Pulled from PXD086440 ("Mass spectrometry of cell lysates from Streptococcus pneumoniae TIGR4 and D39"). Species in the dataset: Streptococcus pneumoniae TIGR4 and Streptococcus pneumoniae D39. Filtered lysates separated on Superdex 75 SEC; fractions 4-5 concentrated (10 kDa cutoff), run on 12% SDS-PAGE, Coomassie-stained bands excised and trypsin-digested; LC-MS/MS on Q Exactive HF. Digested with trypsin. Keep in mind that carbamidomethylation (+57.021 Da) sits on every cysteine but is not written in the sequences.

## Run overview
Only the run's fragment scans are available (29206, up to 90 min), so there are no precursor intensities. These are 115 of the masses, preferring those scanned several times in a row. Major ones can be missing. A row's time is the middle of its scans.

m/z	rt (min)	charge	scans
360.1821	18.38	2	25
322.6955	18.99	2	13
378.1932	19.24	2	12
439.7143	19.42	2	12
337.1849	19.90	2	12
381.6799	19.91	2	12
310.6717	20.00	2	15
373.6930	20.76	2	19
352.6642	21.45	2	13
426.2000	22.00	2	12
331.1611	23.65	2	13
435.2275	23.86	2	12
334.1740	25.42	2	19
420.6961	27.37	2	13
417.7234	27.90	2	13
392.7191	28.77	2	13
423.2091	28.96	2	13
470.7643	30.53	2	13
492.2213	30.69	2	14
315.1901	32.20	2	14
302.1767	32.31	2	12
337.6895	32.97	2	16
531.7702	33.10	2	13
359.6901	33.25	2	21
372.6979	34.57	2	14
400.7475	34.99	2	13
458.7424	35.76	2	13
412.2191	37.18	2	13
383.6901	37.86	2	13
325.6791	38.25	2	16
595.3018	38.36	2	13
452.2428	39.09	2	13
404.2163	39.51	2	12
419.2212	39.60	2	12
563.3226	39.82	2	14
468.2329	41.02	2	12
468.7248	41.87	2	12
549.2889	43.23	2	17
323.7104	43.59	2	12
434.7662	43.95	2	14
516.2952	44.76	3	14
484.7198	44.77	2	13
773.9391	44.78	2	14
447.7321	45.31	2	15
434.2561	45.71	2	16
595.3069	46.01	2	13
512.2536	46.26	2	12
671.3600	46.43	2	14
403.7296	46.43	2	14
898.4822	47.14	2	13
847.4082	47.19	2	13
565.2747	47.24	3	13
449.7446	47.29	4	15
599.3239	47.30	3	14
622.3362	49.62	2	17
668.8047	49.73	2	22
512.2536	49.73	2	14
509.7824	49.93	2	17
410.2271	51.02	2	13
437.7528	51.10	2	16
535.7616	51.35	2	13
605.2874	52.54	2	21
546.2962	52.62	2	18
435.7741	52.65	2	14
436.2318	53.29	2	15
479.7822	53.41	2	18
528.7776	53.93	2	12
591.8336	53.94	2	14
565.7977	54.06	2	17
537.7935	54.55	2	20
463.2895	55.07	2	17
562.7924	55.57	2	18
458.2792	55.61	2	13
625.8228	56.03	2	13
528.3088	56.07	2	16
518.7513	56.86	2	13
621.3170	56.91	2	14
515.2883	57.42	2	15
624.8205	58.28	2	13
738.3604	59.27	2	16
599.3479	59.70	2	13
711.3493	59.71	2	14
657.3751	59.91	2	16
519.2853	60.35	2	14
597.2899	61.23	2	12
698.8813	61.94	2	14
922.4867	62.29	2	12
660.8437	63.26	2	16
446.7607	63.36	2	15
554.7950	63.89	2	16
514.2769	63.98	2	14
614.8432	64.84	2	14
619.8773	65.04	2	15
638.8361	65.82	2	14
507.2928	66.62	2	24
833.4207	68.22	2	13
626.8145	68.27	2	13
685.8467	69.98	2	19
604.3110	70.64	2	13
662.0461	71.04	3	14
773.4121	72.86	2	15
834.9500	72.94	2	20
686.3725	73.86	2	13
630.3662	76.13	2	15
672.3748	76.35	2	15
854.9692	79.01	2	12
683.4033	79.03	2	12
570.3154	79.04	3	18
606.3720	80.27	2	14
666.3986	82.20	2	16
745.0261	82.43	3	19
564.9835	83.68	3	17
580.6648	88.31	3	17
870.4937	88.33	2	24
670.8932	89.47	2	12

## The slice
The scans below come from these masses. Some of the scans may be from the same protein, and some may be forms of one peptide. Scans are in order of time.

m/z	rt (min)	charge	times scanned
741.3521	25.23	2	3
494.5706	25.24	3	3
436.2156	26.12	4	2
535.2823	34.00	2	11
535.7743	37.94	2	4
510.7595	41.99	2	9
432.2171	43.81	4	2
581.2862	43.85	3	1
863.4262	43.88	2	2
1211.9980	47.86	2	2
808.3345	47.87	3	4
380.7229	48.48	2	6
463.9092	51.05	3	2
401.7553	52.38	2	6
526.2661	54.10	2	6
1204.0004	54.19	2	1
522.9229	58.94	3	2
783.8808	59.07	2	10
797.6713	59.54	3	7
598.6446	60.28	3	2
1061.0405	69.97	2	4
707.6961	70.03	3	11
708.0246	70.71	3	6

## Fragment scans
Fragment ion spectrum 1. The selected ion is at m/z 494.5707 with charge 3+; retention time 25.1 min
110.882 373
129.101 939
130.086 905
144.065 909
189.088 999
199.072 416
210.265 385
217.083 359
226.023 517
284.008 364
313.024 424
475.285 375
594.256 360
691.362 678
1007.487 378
Rank 1: DTTTGDSLTDEKAK (60%)
Ion assignments: 475.285 (y4) | 691.362 (y6) | 217.083 (b2) | 129.101 (y1-H2O) | 130.086 (y1-NH3) | 199.072 (b2-H2O) | 189.088 (a2)

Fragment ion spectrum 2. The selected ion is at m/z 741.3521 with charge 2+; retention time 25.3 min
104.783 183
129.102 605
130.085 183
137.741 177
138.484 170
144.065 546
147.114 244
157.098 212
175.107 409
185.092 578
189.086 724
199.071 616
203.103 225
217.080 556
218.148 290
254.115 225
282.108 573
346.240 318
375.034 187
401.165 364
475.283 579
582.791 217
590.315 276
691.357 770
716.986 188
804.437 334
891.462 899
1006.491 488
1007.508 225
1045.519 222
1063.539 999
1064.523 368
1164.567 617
Rank 1: DTTTGDSLTDEKAK (99%)
Ion assignments: 147.114 (y1) | 218.148 (y2) | 346.240 (y3) | 475.283 (y4) | 590.315 (y5) | 691.357 (y6) | 804.437 (y7) | 891.462 (y8) | 1006.491 (y9) | 1063.539 (y10) | 1164.567 (y11) | 582.791 (y11++) | 217.080 (b2) | 129.102 (y1-H2O) | 130.085 (y1-NH3) | 1045.519 (y10-H2O) | 199.071 (b2-H2O) | 401.165 (b4-H2O) | 189.086 (a2)

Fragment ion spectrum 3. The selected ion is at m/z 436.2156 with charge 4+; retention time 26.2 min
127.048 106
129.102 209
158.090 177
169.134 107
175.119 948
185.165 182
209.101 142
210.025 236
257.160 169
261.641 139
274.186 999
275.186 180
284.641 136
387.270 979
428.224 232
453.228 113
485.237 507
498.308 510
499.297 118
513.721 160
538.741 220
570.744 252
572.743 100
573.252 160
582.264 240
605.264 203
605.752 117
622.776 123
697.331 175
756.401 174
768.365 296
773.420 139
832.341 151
Rank 1: GRVDGM[Oxidation]EAHGNSQIVR (99%)
Ion assignments: 175.119 (y1) | 274.186 (y2) | 387.270 (y3) | 773.420 (y7) | 428.224 (b4) | 513.721 (b10++) | 570.744 (b11++) | 158.090 (y1-NH3) | 257.160 (y2-NH3) | 756.401 (y7-NH3) | 768.365 (b8-CH4SO) | 605.752 (b12-NH3++) | 209.101 (AH internal)

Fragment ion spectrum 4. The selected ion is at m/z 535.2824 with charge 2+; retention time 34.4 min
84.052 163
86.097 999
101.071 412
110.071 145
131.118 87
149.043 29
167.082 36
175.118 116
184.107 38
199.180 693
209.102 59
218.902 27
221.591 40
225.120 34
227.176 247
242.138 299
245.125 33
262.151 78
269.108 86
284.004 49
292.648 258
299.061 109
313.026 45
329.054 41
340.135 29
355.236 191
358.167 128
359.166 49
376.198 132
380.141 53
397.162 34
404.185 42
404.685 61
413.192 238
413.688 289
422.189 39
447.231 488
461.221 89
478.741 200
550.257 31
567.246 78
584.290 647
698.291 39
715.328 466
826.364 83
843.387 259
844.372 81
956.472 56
Rank 1: ILQMHANSR (99%)
Ion assignments: 175.118 (y1) | 262.151 (y2) | 376.198 (y3) | 447.231 (y4) | 584.290 (y5) | 292.648 (y5++) | 715.328 (y6) | 358.167 (y6++) | 843.387 (y7) | 956.472 (y8) | 478.741 (y8++) | 227.176 (b2) | 355.236 (b3) | 245.125 (y2-NH3) | 359.166 (y3-NH3) | 826.364 (y7-NH3) | 413.192 (y7-H2O++) | 413.688 (y7-NH3++) | 199.180 (a2) | 209.102 (HA internal) | 269.108 (MH internal) | 397.162 (QMH internal) | 86.097 (imm. L/I) | 101.071 (imm. Q) | 110.071 (imm. H)

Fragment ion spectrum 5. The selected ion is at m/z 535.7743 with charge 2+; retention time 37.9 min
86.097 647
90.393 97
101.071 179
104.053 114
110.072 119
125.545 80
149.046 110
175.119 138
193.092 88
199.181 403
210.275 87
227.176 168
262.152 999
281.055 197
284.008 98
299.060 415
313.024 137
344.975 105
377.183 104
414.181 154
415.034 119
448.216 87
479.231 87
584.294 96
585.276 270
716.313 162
Compared with scan 4, the neutral mass is about 0.98 Da heavier. Recurring here: scan 4's b2, y1 and y2. Shifted by that mass, divided by the ion's charge: scan 4's y3 to 377.183, y4 to 448.216, y5 to 585.276, y6 to 716.313, y8++ to 479.231.
Rank 1: ILQMHAN[Deamidated]SR (99%)
Ion assignments: 175.119 (y1) | 262.152 (y2) | 377.183 (y3) | 448.216 (y4) | 585.276 (y5) | 716.313 (y6) | 479.231 (y8++) | 227.176 (b2) | 414.181 (y7-NH3++) | 199.181 (a2) | 86.097 (imm. L/I) | 101.071 (imm. Q) | 104.053 (imm. M) | 110.072 (imm. H)

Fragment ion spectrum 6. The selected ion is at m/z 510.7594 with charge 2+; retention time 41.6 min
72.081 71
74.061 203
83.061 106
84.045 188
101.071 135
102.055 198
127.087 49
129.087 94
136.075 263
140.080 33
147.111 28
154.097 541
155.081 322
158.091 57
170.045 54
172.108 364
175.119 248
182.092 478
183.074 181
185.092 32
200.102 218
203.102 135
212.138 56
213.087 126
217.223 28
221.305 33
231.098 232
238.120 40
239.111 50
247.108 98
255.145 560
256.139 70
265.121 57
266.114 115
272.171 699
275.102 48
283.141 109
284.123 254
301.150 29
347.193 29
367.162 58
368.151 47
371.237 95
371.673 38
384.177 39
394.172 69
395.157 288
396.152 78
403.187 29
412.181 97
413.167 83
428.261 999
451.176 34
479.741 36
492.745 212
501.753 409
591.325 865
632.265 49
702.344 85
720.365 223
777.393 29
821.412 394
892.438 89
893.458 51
Rank 1: QATEYGVPR (99%)
Ion assignments: 175.119 (y1) | 272.171 (y2) | 371.237 (y3) | 428.261 (y4) | 591.325 (y5) | 720.365 (y6) | 821.412 (y7) | 200.102 (b2) | 301.150 (b3) | 158.091 (y1-NH3) | 255.145 (y2-NH3) | 182.092 (b2-H2O) | 183.074 (b2-NH3) | 283.141 (b3-H2O) | 284.123 (b3-NH3) | 412.181 (b4-H2O) | 413.167 (b4-NH3) | 632.265 (b6-H2O) | 101.071 (a1) | 172.108 (a2) | 501.753 (precursor-H2O++) | 203.102 (TE-CO internal) | 213.087 (TE-H2O internal) | 231.098 (TE internal) | 72.081 (imm. V) | 74.061 (imm. T) | 84.045 (imm. E-H2O) | 102.055 (imm. E) | 136.075 (imm. Y)

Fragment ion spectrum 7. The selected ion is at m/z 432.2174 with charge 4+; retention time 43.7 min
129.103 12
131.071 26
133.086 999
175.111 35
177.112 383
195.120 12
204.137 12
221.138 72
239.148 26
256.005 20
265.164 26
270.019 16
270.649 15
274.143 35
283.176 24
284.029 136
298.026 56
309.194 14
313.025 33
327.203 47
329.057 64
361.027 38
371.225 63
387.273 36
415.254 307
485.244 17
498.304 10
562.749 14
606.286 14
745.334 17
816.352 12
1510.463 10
Rank 1: GRVDGMEAHGNSQIVR (90%)
Ion assignments: 387.273 (y3) | 485.244 (b5) | 745.334 (b7) | 816.352 (b8) | 562.749 (b11++) | 498.304 (y4-NH3)

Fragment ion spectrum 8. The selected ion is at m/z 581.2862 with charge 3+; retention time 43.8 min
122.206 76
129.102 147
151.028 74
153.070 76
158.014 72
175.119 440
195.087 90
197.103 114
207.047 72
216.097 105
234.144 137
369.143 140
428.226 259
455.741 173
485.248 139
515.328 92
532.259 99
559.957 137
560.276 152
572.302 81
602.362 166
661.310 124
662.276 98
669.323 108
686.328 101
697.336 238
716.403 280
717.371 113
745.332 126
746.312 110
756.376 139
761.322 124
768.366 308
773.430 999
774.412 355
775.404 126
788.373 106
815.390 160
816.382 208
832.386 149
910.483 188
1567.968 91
Same neutral mass as scan 3, at another charge, but 18 min later. Recurring here: that scan's b4, y1 and y7.
Rank 1: GRVDGM[Oxidation]EAHGNSQIVR (99%)
Ion assignments: 175.119 (y1) | 515.328 (y4) | 602.362 (y5) | 716.403 (y6) | 773.430 (y7) | 910.483 (y8) | 455.741 (y8++) | 428.226 (b4) | 485.248 (b5) | 761.322 (b7) | 197.103 (b2-NH3) | 768.366 (b8-CH4SO) | 195.087 (HG internal) | 216.097 (SQ internal)

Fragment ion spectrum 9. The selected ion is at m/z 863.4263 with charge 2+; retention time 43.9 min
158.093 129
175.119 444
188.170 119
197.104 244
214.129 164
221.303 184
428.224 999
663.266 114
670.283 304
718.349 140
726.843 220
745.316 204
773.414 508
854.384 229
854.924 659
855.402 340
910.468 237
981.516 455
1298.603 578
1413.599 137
Against scan 3, this peptide measures about 16.00 Da lighter. The peaks in common include that scan's b4, y1 and y7.
Rank 1: GRVDGMEAHGNSQIVR (99%)
Ion assignments: 175.119 (y1) | 773.414 (y7) | 910.468 (y8) | 981.516 (y9) | 1298.603 (y12) | 214.129 (b2) | 428.224 (b4) | 745.316 (b7) | 670.283 (b13++) | 726.843 (b14++) | 158.093 (y1-NH3) | 197.104 (b2-NH3) | 854.924 (precursor-NH3++)

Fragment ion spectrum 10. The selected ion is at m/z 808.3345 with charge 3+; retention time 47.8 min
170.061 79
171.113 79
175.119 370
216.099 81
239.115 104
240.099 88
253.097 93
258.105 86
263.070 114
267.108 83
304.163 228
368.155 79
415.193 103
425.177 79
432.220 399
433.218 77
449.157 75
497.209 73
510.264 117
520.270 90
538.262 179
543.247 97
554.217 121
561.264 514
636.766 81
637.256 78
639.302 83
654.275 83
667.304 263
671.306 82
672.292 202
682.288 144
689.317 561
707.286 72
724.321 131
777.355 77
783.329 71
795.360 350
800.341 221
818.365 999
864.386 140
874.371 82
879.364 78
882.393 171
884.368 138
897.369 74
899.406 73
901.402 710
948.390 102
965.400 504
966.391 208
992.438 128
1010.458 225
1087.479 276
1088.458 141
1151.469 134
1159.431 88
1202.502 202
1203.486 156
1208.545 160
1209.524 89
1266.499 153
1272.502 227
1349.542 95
Rank 1: IGETHEGASQM[Oxidation]DWM[Oxidation]EQEQER (99%)
Ion assignments: 175.119 (y1) | 304.163 (y2) | 432.220 (y3) | 561.264 (y4) | 689.317 (y5) | 818.365 (y6) | 965.400 (y7) | 1151.469 (y8) | 1266.499 (y9) | 707.286 (y10++) | 171.113 (b2) | 538.262 (b5) | 667.304 (b6) | 724.321 (b7) | 795.360 (b8) | 882.393 (b9) | 1010.458 (b10) | 1272.502 (b12) | 636.766 (b12++) | 415.193 (y3-NH3) | 543.247 (y4-H2O) | 671.306 (y5-H2O) | 672.292 (y5-NH3) | 800.341 (y6-H2O) | 901.402 (y7-CH4SO) | 948.390 (y7-NH3) | 1087.479 (y8-CH4SO) | 1202.502 (y9-CH4SO) | 1349.542 (y10-CH4SO) | 777.355 (b8-H2O) | 864.386 (b9-H2O) | 992.438 (b10-H2O) | 497.209 (b10-NH3++) | 510.264 (a5) | 216.099 (SQ internal) | 239.115 (TH internal) | 263.070 (M[Oxidation]D internal) | 267.108 (HE internal) | 368.155 (ETH internal) | 425.177 (GETH internal)

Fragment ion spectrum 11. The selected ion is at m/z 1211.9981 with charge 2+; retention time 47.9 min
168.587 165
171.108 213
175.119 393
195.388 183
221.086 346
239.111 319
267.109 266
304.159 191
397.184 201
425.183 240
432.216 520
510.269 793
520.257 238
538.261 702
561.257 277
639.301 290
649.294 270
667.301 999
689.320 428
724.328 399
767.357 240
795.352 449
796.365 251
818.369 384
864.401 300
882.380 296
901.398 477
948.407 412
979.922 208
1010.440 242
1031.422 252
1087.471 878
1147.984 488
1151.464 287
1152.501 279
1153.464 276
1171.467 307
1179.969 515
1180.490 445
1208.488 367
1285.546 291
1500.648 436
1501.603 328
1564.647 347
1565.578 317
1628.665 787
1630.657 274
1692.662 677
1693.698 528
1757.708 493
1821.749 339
Same neutral mass as scan 10, at another charge and at about the same time. Recurring here: that scan's b10, y1, y2, y3, y4, y5, y6 and y8.
Rank 1: IGETHEGASQM[Oxidation]DWM[Oxidation]EQEQER (98%)
Ion assignments: 175.119 (y1) | 304.159 (y2) | 432.216 (y3) | 561.257 (y4) | 689.320 (y5) | 818.369 (y6) | 1151.464 (y8) | 538.261 (b5) | 667.301 (b6) | 724.328 (b7) | 795.352 (b8) | 882.380 (b9) | 1010.440 (b10) | 901.398 (y7-CH4SO) | 1087.471 (y8-CH4SO) | 520.257 (b5-H2O) | 649.294 (b6-H2O) | 864.401 (b9-H2O) | 639.301 (a6)

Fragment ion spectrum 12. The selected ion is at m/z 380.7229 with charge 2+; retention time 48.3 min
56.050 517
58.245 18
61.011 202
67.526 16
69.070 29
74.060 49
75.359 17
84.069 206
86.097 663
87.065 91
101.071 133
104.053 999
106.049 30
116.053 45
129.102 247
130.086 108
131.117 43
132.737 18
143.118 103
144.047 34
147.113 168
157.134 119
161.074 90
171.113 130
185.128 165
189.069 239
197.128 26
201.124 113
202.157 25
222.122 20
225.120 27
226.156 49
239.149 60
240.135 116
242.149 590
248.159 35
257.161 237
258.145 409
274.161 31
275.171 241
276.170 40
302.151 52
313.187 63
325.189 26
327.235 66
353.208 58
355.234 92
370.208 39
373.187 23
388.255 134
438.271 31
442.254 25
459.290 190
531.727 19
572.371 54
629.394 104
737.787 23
Rank 1: MGIALQK (99%)
Ion assignments: 147.113 (y1) | 275.171 (y2) | 388.255 (y3) | 459.290 (y4) | 572.371 (y5) | 629.394 (y6) | 189.069 (b2) | 302.151 (b3) | 373.187 (b4) | 129.102 (y1-H2O) | 130.086 (y1-NH3) | 257.161 (y2-H2O) | 258.145 (y2-NH3) | 161.074 (a2) | 274.161 (a3) | 143.118 (GI-CO internal) | 157.134 (IA-CO internal) | 171.113 (GI internal) | 185.128 (IA internal) | 242.149 (LQ internal) | 313.187 (ALQ internal) | 355.234 (GIAL internal) | 86.097 (imm. L/I) | 101.071 (imm. Q) | 104.053 (imm. M)

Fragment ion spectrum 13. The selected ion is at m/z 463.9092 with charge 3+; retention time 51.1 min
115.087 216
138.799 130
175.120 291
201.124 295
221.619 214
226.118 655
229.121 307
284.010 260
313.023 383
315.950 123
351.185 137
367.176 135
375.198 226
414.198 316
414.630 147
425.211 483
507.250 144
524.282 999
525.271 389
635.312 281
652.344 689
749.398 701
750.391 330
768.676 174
Rank 1: VEANVGAPQVSYR (99%)
Ion assignments: 175.120 (y1) | 425.211 (y3) | 524.282 (y4) | 652.344 (y5) | 749.398 (y6) | 375.198 (y6++) | 229.121 (b2) | 414.198 (b4) | 507.250 (y4-NH3) | 635.312 (y5-NH3) | 201.124 (a2) | 226.118 (PQ internal)

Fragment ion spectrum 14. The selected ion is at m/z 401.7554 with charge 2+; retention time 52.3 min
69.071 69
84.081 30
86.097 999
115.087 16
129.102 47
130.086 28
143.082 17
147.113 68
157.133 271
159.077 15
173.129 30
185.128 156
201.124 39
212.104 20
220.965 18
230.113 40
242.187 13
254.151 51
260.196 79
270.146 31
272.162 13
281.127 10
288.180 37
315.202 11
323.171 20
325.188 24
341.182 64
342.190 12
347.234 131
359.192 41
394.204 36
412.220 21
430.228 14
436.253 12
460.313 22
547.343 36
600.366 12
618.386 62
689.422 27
Rank 1: IAASLSLK (99%)
Ion assignments: 147.113 (y1) | 260.196 (y2) | 347.234 (y3) | 460.313 (y4) | 547.343 (y5) | 618.386 (y6) | 689.422 (y7) | 185.128 (b2) | 129.102 (y1-H2O) | 130.086 (y1-NH3) | 242.187 (y2-H2O) | 600.366 (y6-H2O) | 325.188 (b4-H2O) | 157.133 (a2) | 115.087 (AA-CO internal) | 143.082 (AA internal) | 159.077 (AS internal) | 173.129 (SL-CO internal) | 201.124 (SL internal) | 212.104 (AAS-H2O internal) | 230.113 (AAS internal) | 254.151 (ASL-H2O internal) | 272.162 (ASL internal) | 359.192 (ASLS internal) | 84.081 (imm. K-NH3) | 86.097 (imm. L/I)

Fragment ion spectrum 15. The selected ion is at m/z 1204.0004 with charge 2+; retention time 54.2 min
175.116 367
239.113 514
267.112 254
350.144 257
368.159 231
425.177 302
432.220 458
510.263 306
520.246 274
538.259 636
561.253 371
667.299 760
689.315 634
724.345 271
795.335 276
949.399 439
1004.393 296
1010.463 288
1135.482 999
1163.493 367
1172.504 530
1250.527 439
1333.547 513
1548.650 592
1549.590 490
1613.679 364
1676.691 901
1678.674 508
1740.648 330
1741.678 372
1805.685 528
Relative to scan 11, this peptide measures about 16.00 Da lighter. Recurring here: scan 11's b5, b6, y1, y3, y4 and y5. Shifted by that mass: that scan's y8 to 1135.482.
Rank 1: IGETHEGASQM[Oxidation]DWMEQEQER (99%)
Ion assignments: 175.116 (y1) | 432.220 (y3) | 561.253 (y4) | 689.315 (y5) | 949.399 (y7) | 1135.482 (y8) | 1250.527 (y9) | 538.259 (b5) | 667.299 (b6) | 1010.463 (b10) | 795.335 (b14++) | 1333.547 (y10-CH4SO) | 1676.691 (y14-CH4SO) | 520.246 (b5-H2O) | 510.263 (a5) | 239.113 (TH internal) | 425.177 (GETH internal)

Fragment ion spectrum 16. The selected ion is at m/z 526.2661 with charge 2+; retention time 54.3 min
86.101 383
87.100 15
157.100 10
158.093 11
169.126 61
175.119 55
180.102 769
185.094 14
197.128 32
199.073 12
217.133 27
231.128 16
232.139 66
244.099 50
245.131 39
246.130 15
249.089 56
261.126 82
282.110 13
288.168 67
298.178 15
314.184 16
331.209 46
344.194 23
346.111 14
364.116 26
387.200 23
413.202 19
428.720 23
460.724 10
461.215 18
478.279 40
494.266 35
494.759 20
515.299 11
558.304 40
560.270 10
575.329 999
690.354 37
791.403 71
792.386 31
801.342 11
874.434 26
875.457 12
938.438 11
Rank 1: IM[Oxidation]TDPFVGR (99%)
Ion assignments: 175.119 (y1) | 232.139 (y2) | 331.209 (y3) | 478.279 (y4) | 575.329 (y5) | 288.168 (y5++) | 690.354 (y6) | 791.403 (y7) | 938.438 (y8) | 261.126 (b2) | 158.093 (y1-NH3) | 314.184 (y3-NH3) | 231.128 (y4-NH3++) | 558.304 (y5-NH3) | 387.200 (y7-H2O++) | 874.434 (y8-CH4SO) | 461.215 (y8-NH3++) | 197.128 (b2-CH4SO) | 413.202 (b4-CH4SO) | 494.266 (precursor-CH4SO++) | 249.089 (M[Oxidation]T internal) | 344.194 (PFV internal) | 364.116 (M[Oxidation]TD internal)

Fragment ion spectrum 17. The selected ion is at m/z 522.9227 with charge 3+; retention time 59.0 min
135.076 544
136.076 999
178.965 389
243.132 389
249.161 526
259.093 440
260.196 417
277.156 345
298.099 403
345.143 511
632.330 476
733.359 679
Rank 1: YLEGEEITNEELK (90%)
Ion assignments: 260.196 (y2) | 632.330 (y5) | 733.359 (y6) | 277.156 (b2) | 249.161 (a2) | 243.132 (LE internal) | 259.093 (EE internal) | 345.143 (TNE internal) | 136.076 (imm. Y)

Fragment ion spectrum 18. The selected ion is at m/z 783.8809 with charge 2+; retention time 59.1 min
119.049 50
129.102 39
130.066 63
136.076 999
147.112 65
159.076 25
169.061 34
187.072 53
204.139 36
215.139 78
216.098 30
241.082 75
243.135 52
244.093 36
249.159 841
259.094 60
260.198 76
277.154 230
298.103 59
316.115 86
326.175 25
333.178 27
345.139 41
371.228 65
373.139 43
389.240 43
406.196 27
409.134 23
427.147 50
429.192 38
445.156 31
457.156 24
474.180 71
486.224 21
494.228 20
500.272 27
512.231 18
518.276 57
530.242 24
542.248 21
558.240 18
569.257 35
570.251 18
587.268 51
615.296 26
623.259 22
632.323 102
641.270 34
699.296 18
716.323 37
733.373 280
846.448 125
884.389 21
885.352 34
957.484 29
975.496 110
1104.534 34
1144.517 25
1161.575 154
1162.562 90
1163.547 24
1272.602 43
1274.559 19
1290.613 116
Same neutral mass as scan 17, at another charge and at about the same time. The peaks in common include that scan's b2, y2, y5 and y6.
Rank 1: YLEGEEITNEELK (99%)
Ion assignments: 147.112 (y1) | 260.198 (y2) | 389.240 (y3) | 518.276 (y4) | 632.323 (y5) | 733.373 (y6) | 846.448 (y7) | 975.496 (y8) | 1104.534 (y9) | 1161.575 (y10) | 1290.613 (y11) | 277.154 (b2) | 406.196 (b3) | 129.102 (y1-H2O) | 371.228 (y3-H2O) | 500.272 (y4-H2O) | 615.296 (y5-NH3) | 957.484 (y8-H2O) | 1144.517 (y10-NH3) | 1272.602 (y11-H2O) | 249.159 (a2) | 159.076 (EG-CO internal) | 169.061 (EG-H2O internal) | 187.072 (EG internal) | 215.139 (IT internal) | 216.098 (TN internal) | 241.082 (EE-H2O internal) | 243.135 (LE internal) | 244.093 (NE internal) | 259.094 (EE internal) | 298.103 (EGE-H2O internal) | 316.115 (EGE internal) | 345.139 (TNE internal) | 445.156 (EGEE internal) | 474.180 (TNEE internal) | 136.076 (imm. Y)

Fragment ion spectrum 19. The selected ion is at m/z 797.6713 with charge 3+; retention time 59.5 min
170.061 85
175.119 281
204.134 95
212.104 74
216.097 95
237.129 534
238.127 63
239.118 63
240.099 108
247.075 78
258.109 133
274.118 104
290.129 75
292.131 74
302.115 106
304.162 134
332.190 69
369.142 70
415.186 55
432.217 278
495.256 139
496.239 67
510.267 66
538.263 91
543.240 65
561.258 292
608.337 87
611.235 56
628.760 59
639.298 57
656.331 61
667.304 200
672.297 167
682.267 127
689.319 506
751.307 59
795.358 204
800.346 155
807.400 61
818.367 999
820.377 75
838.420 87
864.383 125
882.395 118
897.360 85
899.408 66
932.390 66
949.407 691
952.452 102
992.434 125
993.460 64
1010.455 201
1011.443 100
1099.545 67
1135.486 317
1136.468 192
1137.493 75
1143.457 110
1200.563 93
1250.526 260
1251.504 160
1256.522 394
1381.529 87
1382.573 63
Relative to scan 15, the neutral mass is about 15.99 Da lighter. Recurring here: that scan's b10, y1, y3, y4, y5, y7, y8 and y9.
Rank 1: IGETHEGASQMDWMEQEQER (99%)
Ion assignments: 175.119 (y1) | 304.162 (y2) | 432.217 (y3) | 561.258 (y4) | 689.319 (y5) | 818.367 (y6) | 949.407 (y7) | 1135.486 (y8) | 1250.526 (y9) | 1381.529 (y10) | 538.263 (b5) | 667.304 (b6) | 795.358 (b8) | 882.395 (b9) | 1010.455 (b10) | 1256.522 (b12) | 628.760 (b12++) | 415.186 (y3-NH3) | 672.297 (y5-NH3) | 800.346 (y6-H2O) | 932.390 (y7-NH3) | 682.267 (y10-H2O++) | 864.383 (b9-H2O) | 992.434 (b10-H2O) | 510.267 (a5) | 216.097 (SQ internal) | 240.099 (EQ-H2O internal) | 247.075 (MD internal) | 258.109 (EQ internal) | 274.118 (DW-CO internal) | 302.115 (DW internal)
Apparently also in the isolation window: TYQTFNTELYQGK [z=2] - 204.134 (y2) | 332.190 (y3) | 495.256 (y4) | 608.337 (y5) | 1099.545 (y9)

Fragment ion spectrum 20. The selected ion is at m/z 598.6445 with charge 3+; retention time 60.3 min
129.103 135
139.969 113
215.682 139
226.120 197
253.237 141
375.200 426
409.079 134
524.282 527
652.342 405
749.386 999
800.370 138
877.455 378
Against scan 13, the neutral mass is about 404.21 Da heavier. Shared peaks include that scan's y4, y5, y6 and y6++.
Rank 1: EFKVEANVGAPQVSYR (90%)
Ion assignments: 524.282 (y4) | 652.342 (y5) | 749.386 (y6) | 375.200 (y6++) | 877.455 (y8) | 226.120 (PQ internal)

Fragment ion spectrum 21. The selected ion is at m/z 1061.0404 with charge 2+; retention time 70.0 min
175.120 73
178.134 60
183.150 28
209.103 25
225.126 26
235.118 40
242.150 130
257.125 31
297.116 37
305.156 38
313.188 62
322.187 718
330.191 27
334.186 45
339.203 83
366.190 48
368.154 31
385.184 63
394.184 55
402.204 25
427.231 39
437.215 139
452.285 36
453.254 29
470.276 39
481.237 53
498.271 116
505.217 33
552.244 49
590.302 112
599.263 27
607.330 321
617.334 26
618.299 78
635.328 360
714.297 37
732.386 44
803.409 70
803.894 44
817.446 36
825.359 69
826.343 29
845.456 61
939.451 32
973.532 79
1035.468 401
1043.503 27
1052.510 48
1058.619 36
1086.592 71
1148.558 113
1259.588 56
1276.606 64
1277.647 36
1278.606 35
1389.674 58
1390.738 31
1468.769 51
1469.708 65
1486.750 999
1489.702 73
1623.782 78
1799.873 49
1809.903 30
Rank 1: LQANAHPIQLPIGSEDDFR (99%)
Ion assignments: 175.120 (y1) | 322.187 (y2) | 437.215 (y3) | 552.244 (y4) | 1035.468 (y9) | 1148.558 (y10) | 1276.606 (y11) | 1389.674 (y12) | 1486.750 (y13) | 1623.782 (y14) | 242.150 (b2) | 313.188 (b3) | 427.231 (b4) | 498.271 (b5) | 635.328 (b6) | 732.386 (b7) | 845.456 (b8) | 973.532 (b9) | 1086.592 (b10) | 1799.873 (b17) | 305.156 (y2-NH3) | 1259.588 (y11-NH3) | 1468.769 (y13-H2O) | 1469.708 (y13-NH3) | 803.409 (y14-H2O++) | 803.894 (y14-NH3++) | 225.126 (b2-NH3) | 481.237 (b5-NH3) | 618.299 (b6-NH3) | 470.276 (a5) | 607.330 (a6) | 1052.510 (precursor-NH3++) | 209.103 (AH internal) | 235.118 (HP internal) | 257.125 (ANA internal) | 339.203 (PIQ internal) | 385.184 (QANA internal) | 394.184 (ANAH internal) | 452.285 (PIQL internal) | 599.263 (PIGSED internal)

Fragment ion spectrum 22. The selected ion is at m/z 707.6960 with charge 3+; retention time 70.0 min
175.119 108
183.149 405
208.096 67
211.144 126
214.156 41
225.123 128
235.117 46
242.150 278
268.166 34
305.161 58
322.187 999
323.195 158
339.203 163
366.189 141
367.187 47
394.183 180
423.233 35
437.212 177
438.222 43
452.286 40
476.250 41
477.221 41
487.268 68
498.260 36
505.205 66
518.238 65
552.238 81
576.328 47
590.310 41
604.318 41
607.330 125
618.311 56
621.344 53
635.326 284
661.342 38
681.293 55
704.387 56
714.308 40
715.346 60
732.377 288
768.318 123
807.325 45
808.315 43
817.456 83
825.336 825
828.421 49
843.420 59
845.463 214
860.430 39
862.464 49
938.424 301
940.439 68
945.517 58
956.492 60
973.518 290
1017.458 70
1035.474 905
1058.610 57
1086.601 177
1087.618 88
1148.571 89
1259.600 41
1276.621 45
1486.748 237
The same neutral mass as scan 21, in a different charge state and at about the same time. The peaks in common include scan 21's y1, y2, y3, y4, y9, y10, y11 and y13.
Rank 1: LQANAHPIQLPIGSEDDFR (99%)
Ion assignments: 175.119 (y1) | 322.187 (y2) | 437.212 (y3) | 552.238 (y4) | 681.293 (y5) | 768.318 (y6) | 825.336 (y7) | 938.424 (y8) | 1035.474 (y9) | 518.238 (y9++) | 1148.571 (y10) | 1276.621 (y11) | 1486.748 (y13) | 242.150 (b2) | 498.260 (b5) | 635.326 (b6) | 732.377 (b7) | 845.463 (b8) | 423.233 (b8++) | 973.518 (b9) | 487.268 (b9++) | 1086.601 (b10) | 305.161 (y2-NH3) | 807.325 (y7-H2O) | 808.315 (y7-NH3) | 1017.458 (y9-H2O) | 1259.600 (y11-NH3) | 225.123 (b2-NH3) | 618.311 (b6-NH3) | 715.346 (b7-NH3) | 828.421 (b8-NH3) | 956.492 (b9-NH3) | 214.156 (a2) | 607.330 (a6) | 704.387 (a7) | 1058.610 (a10) | 183.149 (PI-CO internal) | 211.144 (PI internal) | 235.117 (HP internal) | 268.166 (PIG internal) | 339.203 (PIQ internal) | 394.183 (ANAH internal) | 452.286 (PIQL internal)

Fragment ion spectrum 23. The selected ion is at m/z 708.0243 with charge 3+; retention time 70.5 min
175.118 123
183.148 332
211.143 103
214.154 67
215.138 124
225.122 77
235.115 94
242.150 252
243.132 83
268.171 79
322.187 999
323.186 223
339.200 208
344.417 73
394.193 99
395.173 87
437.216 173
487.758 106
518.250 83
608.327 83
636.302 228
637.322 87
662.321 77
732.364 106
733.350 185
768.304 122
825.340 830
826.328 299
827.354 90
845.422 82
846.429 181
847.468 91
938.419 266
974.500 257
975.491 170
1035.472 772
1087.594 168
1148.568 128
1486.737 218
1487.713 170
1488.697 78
Compared with scan 21, the neutral mass is about 0.98 Da heavier. Shared peaks include scan 21's b2, y1, y2, y3, y9, y10 and y13. Shifted by that mass: scan 21's b6 to 636.302, b9 to 974.500, b10 to 1087.594.
Rank 1: LQAN[Deamidated]AHPIQLPIGSEDDFR (90%)
Ion assignments: 175.118 (y1) | 322.187 (y2) | 437.216 (y3) | 768.304 (y6) | 825.340 (y7) | 938.419 (y8) | 1035.472 (y9) | 518.250 (y9++) | 1148.568 (y10) | 1486.737 (y13) | 242.150 (b2) | 636.302 (b6) | 733.350 (b7) | 974.500 (b9) | 487.758 (b9++) | 1087.594 (b10) | 225.122 (b2-NH3) | 214.154 (a2) | 183.148 (PI-CO internal) | 211.143 (PI internal) | 339.200 (PIQ internal)

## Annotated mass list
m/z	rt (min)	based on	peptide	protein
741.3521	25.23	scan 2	DTTTGDSLTDEKAK	fusA
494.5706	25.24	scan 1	DTTTGDSLTDEKAK (uncertain)	fusA, if the peptide is right
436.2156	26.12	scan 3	GRVDGM[Oxidation]EAHGNSQIVR	fusA
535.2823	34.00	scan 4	ILQMHANSR	fusA
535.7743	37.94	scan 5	ILQMHAN[Deamidated]SR	fusA
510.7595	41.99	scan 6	QATEYGVPR	fusA
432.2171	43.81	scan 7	GRVDGMEAHGNSQIVR	fusA
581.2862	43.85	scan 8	GRVDGM[Oxidation]EAHGNSQIVR	fusA
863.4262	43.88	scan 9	GRVDGMEAHGNSQIVR	fusA
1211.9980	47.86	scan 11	IGETHEGASQM[Oxidation]DWM[Oxidation]EQEQER	fusA
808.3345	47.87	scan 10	IGETHEGASQM[Oxidation]DWM[Oxidation]EQEQER	fusA
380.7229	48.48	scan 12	MGIALQK	fusA
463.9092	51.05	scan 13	VEANVGAPQVSYR	fusA
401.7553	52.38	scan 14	IAASLSLK	fusA
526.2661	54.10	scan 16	IM[Oxidation]TDPFVGR	fusA
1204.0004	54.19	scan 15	IGETHEGASQM[Oxidation]DWMEQEQER	fusA
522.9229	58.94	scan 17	YLEGEEITNEELK	fusA
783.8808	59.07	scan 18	YLEGEEITNEELK	fusA
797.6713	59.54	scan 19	IGETHEGASQMDWMEQEQER	fusA
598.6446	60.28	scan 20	EFKVEANVGAPQVSYR	fusA
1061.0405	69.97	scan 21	LQANAHPIQLPIGSEDDFR	fusA
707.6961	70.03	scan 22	LQANAHPIQLPIGSEDDFR	fusA
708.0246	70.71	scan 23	LQAN[Deamidated]AHPIQLPIGSEDDFR	fusA

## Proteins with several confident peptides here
- Scans 2, 3, 4, 5, 6, 7, 8, 9, 10, 11, 12, 13, 14, 15, 16, 17, 18, 19, 20, 21, 22 and 23: 12 peptides of Elongation factor G (fusA, Q04MH7). These scans cover residues 40-59, 122-130, 155-173, 229-241, 315-323, 354-362, 381-394, 422-428, 467-482, 582-589 and 627-642 of its 693 residues. Scan 1 may belong here too.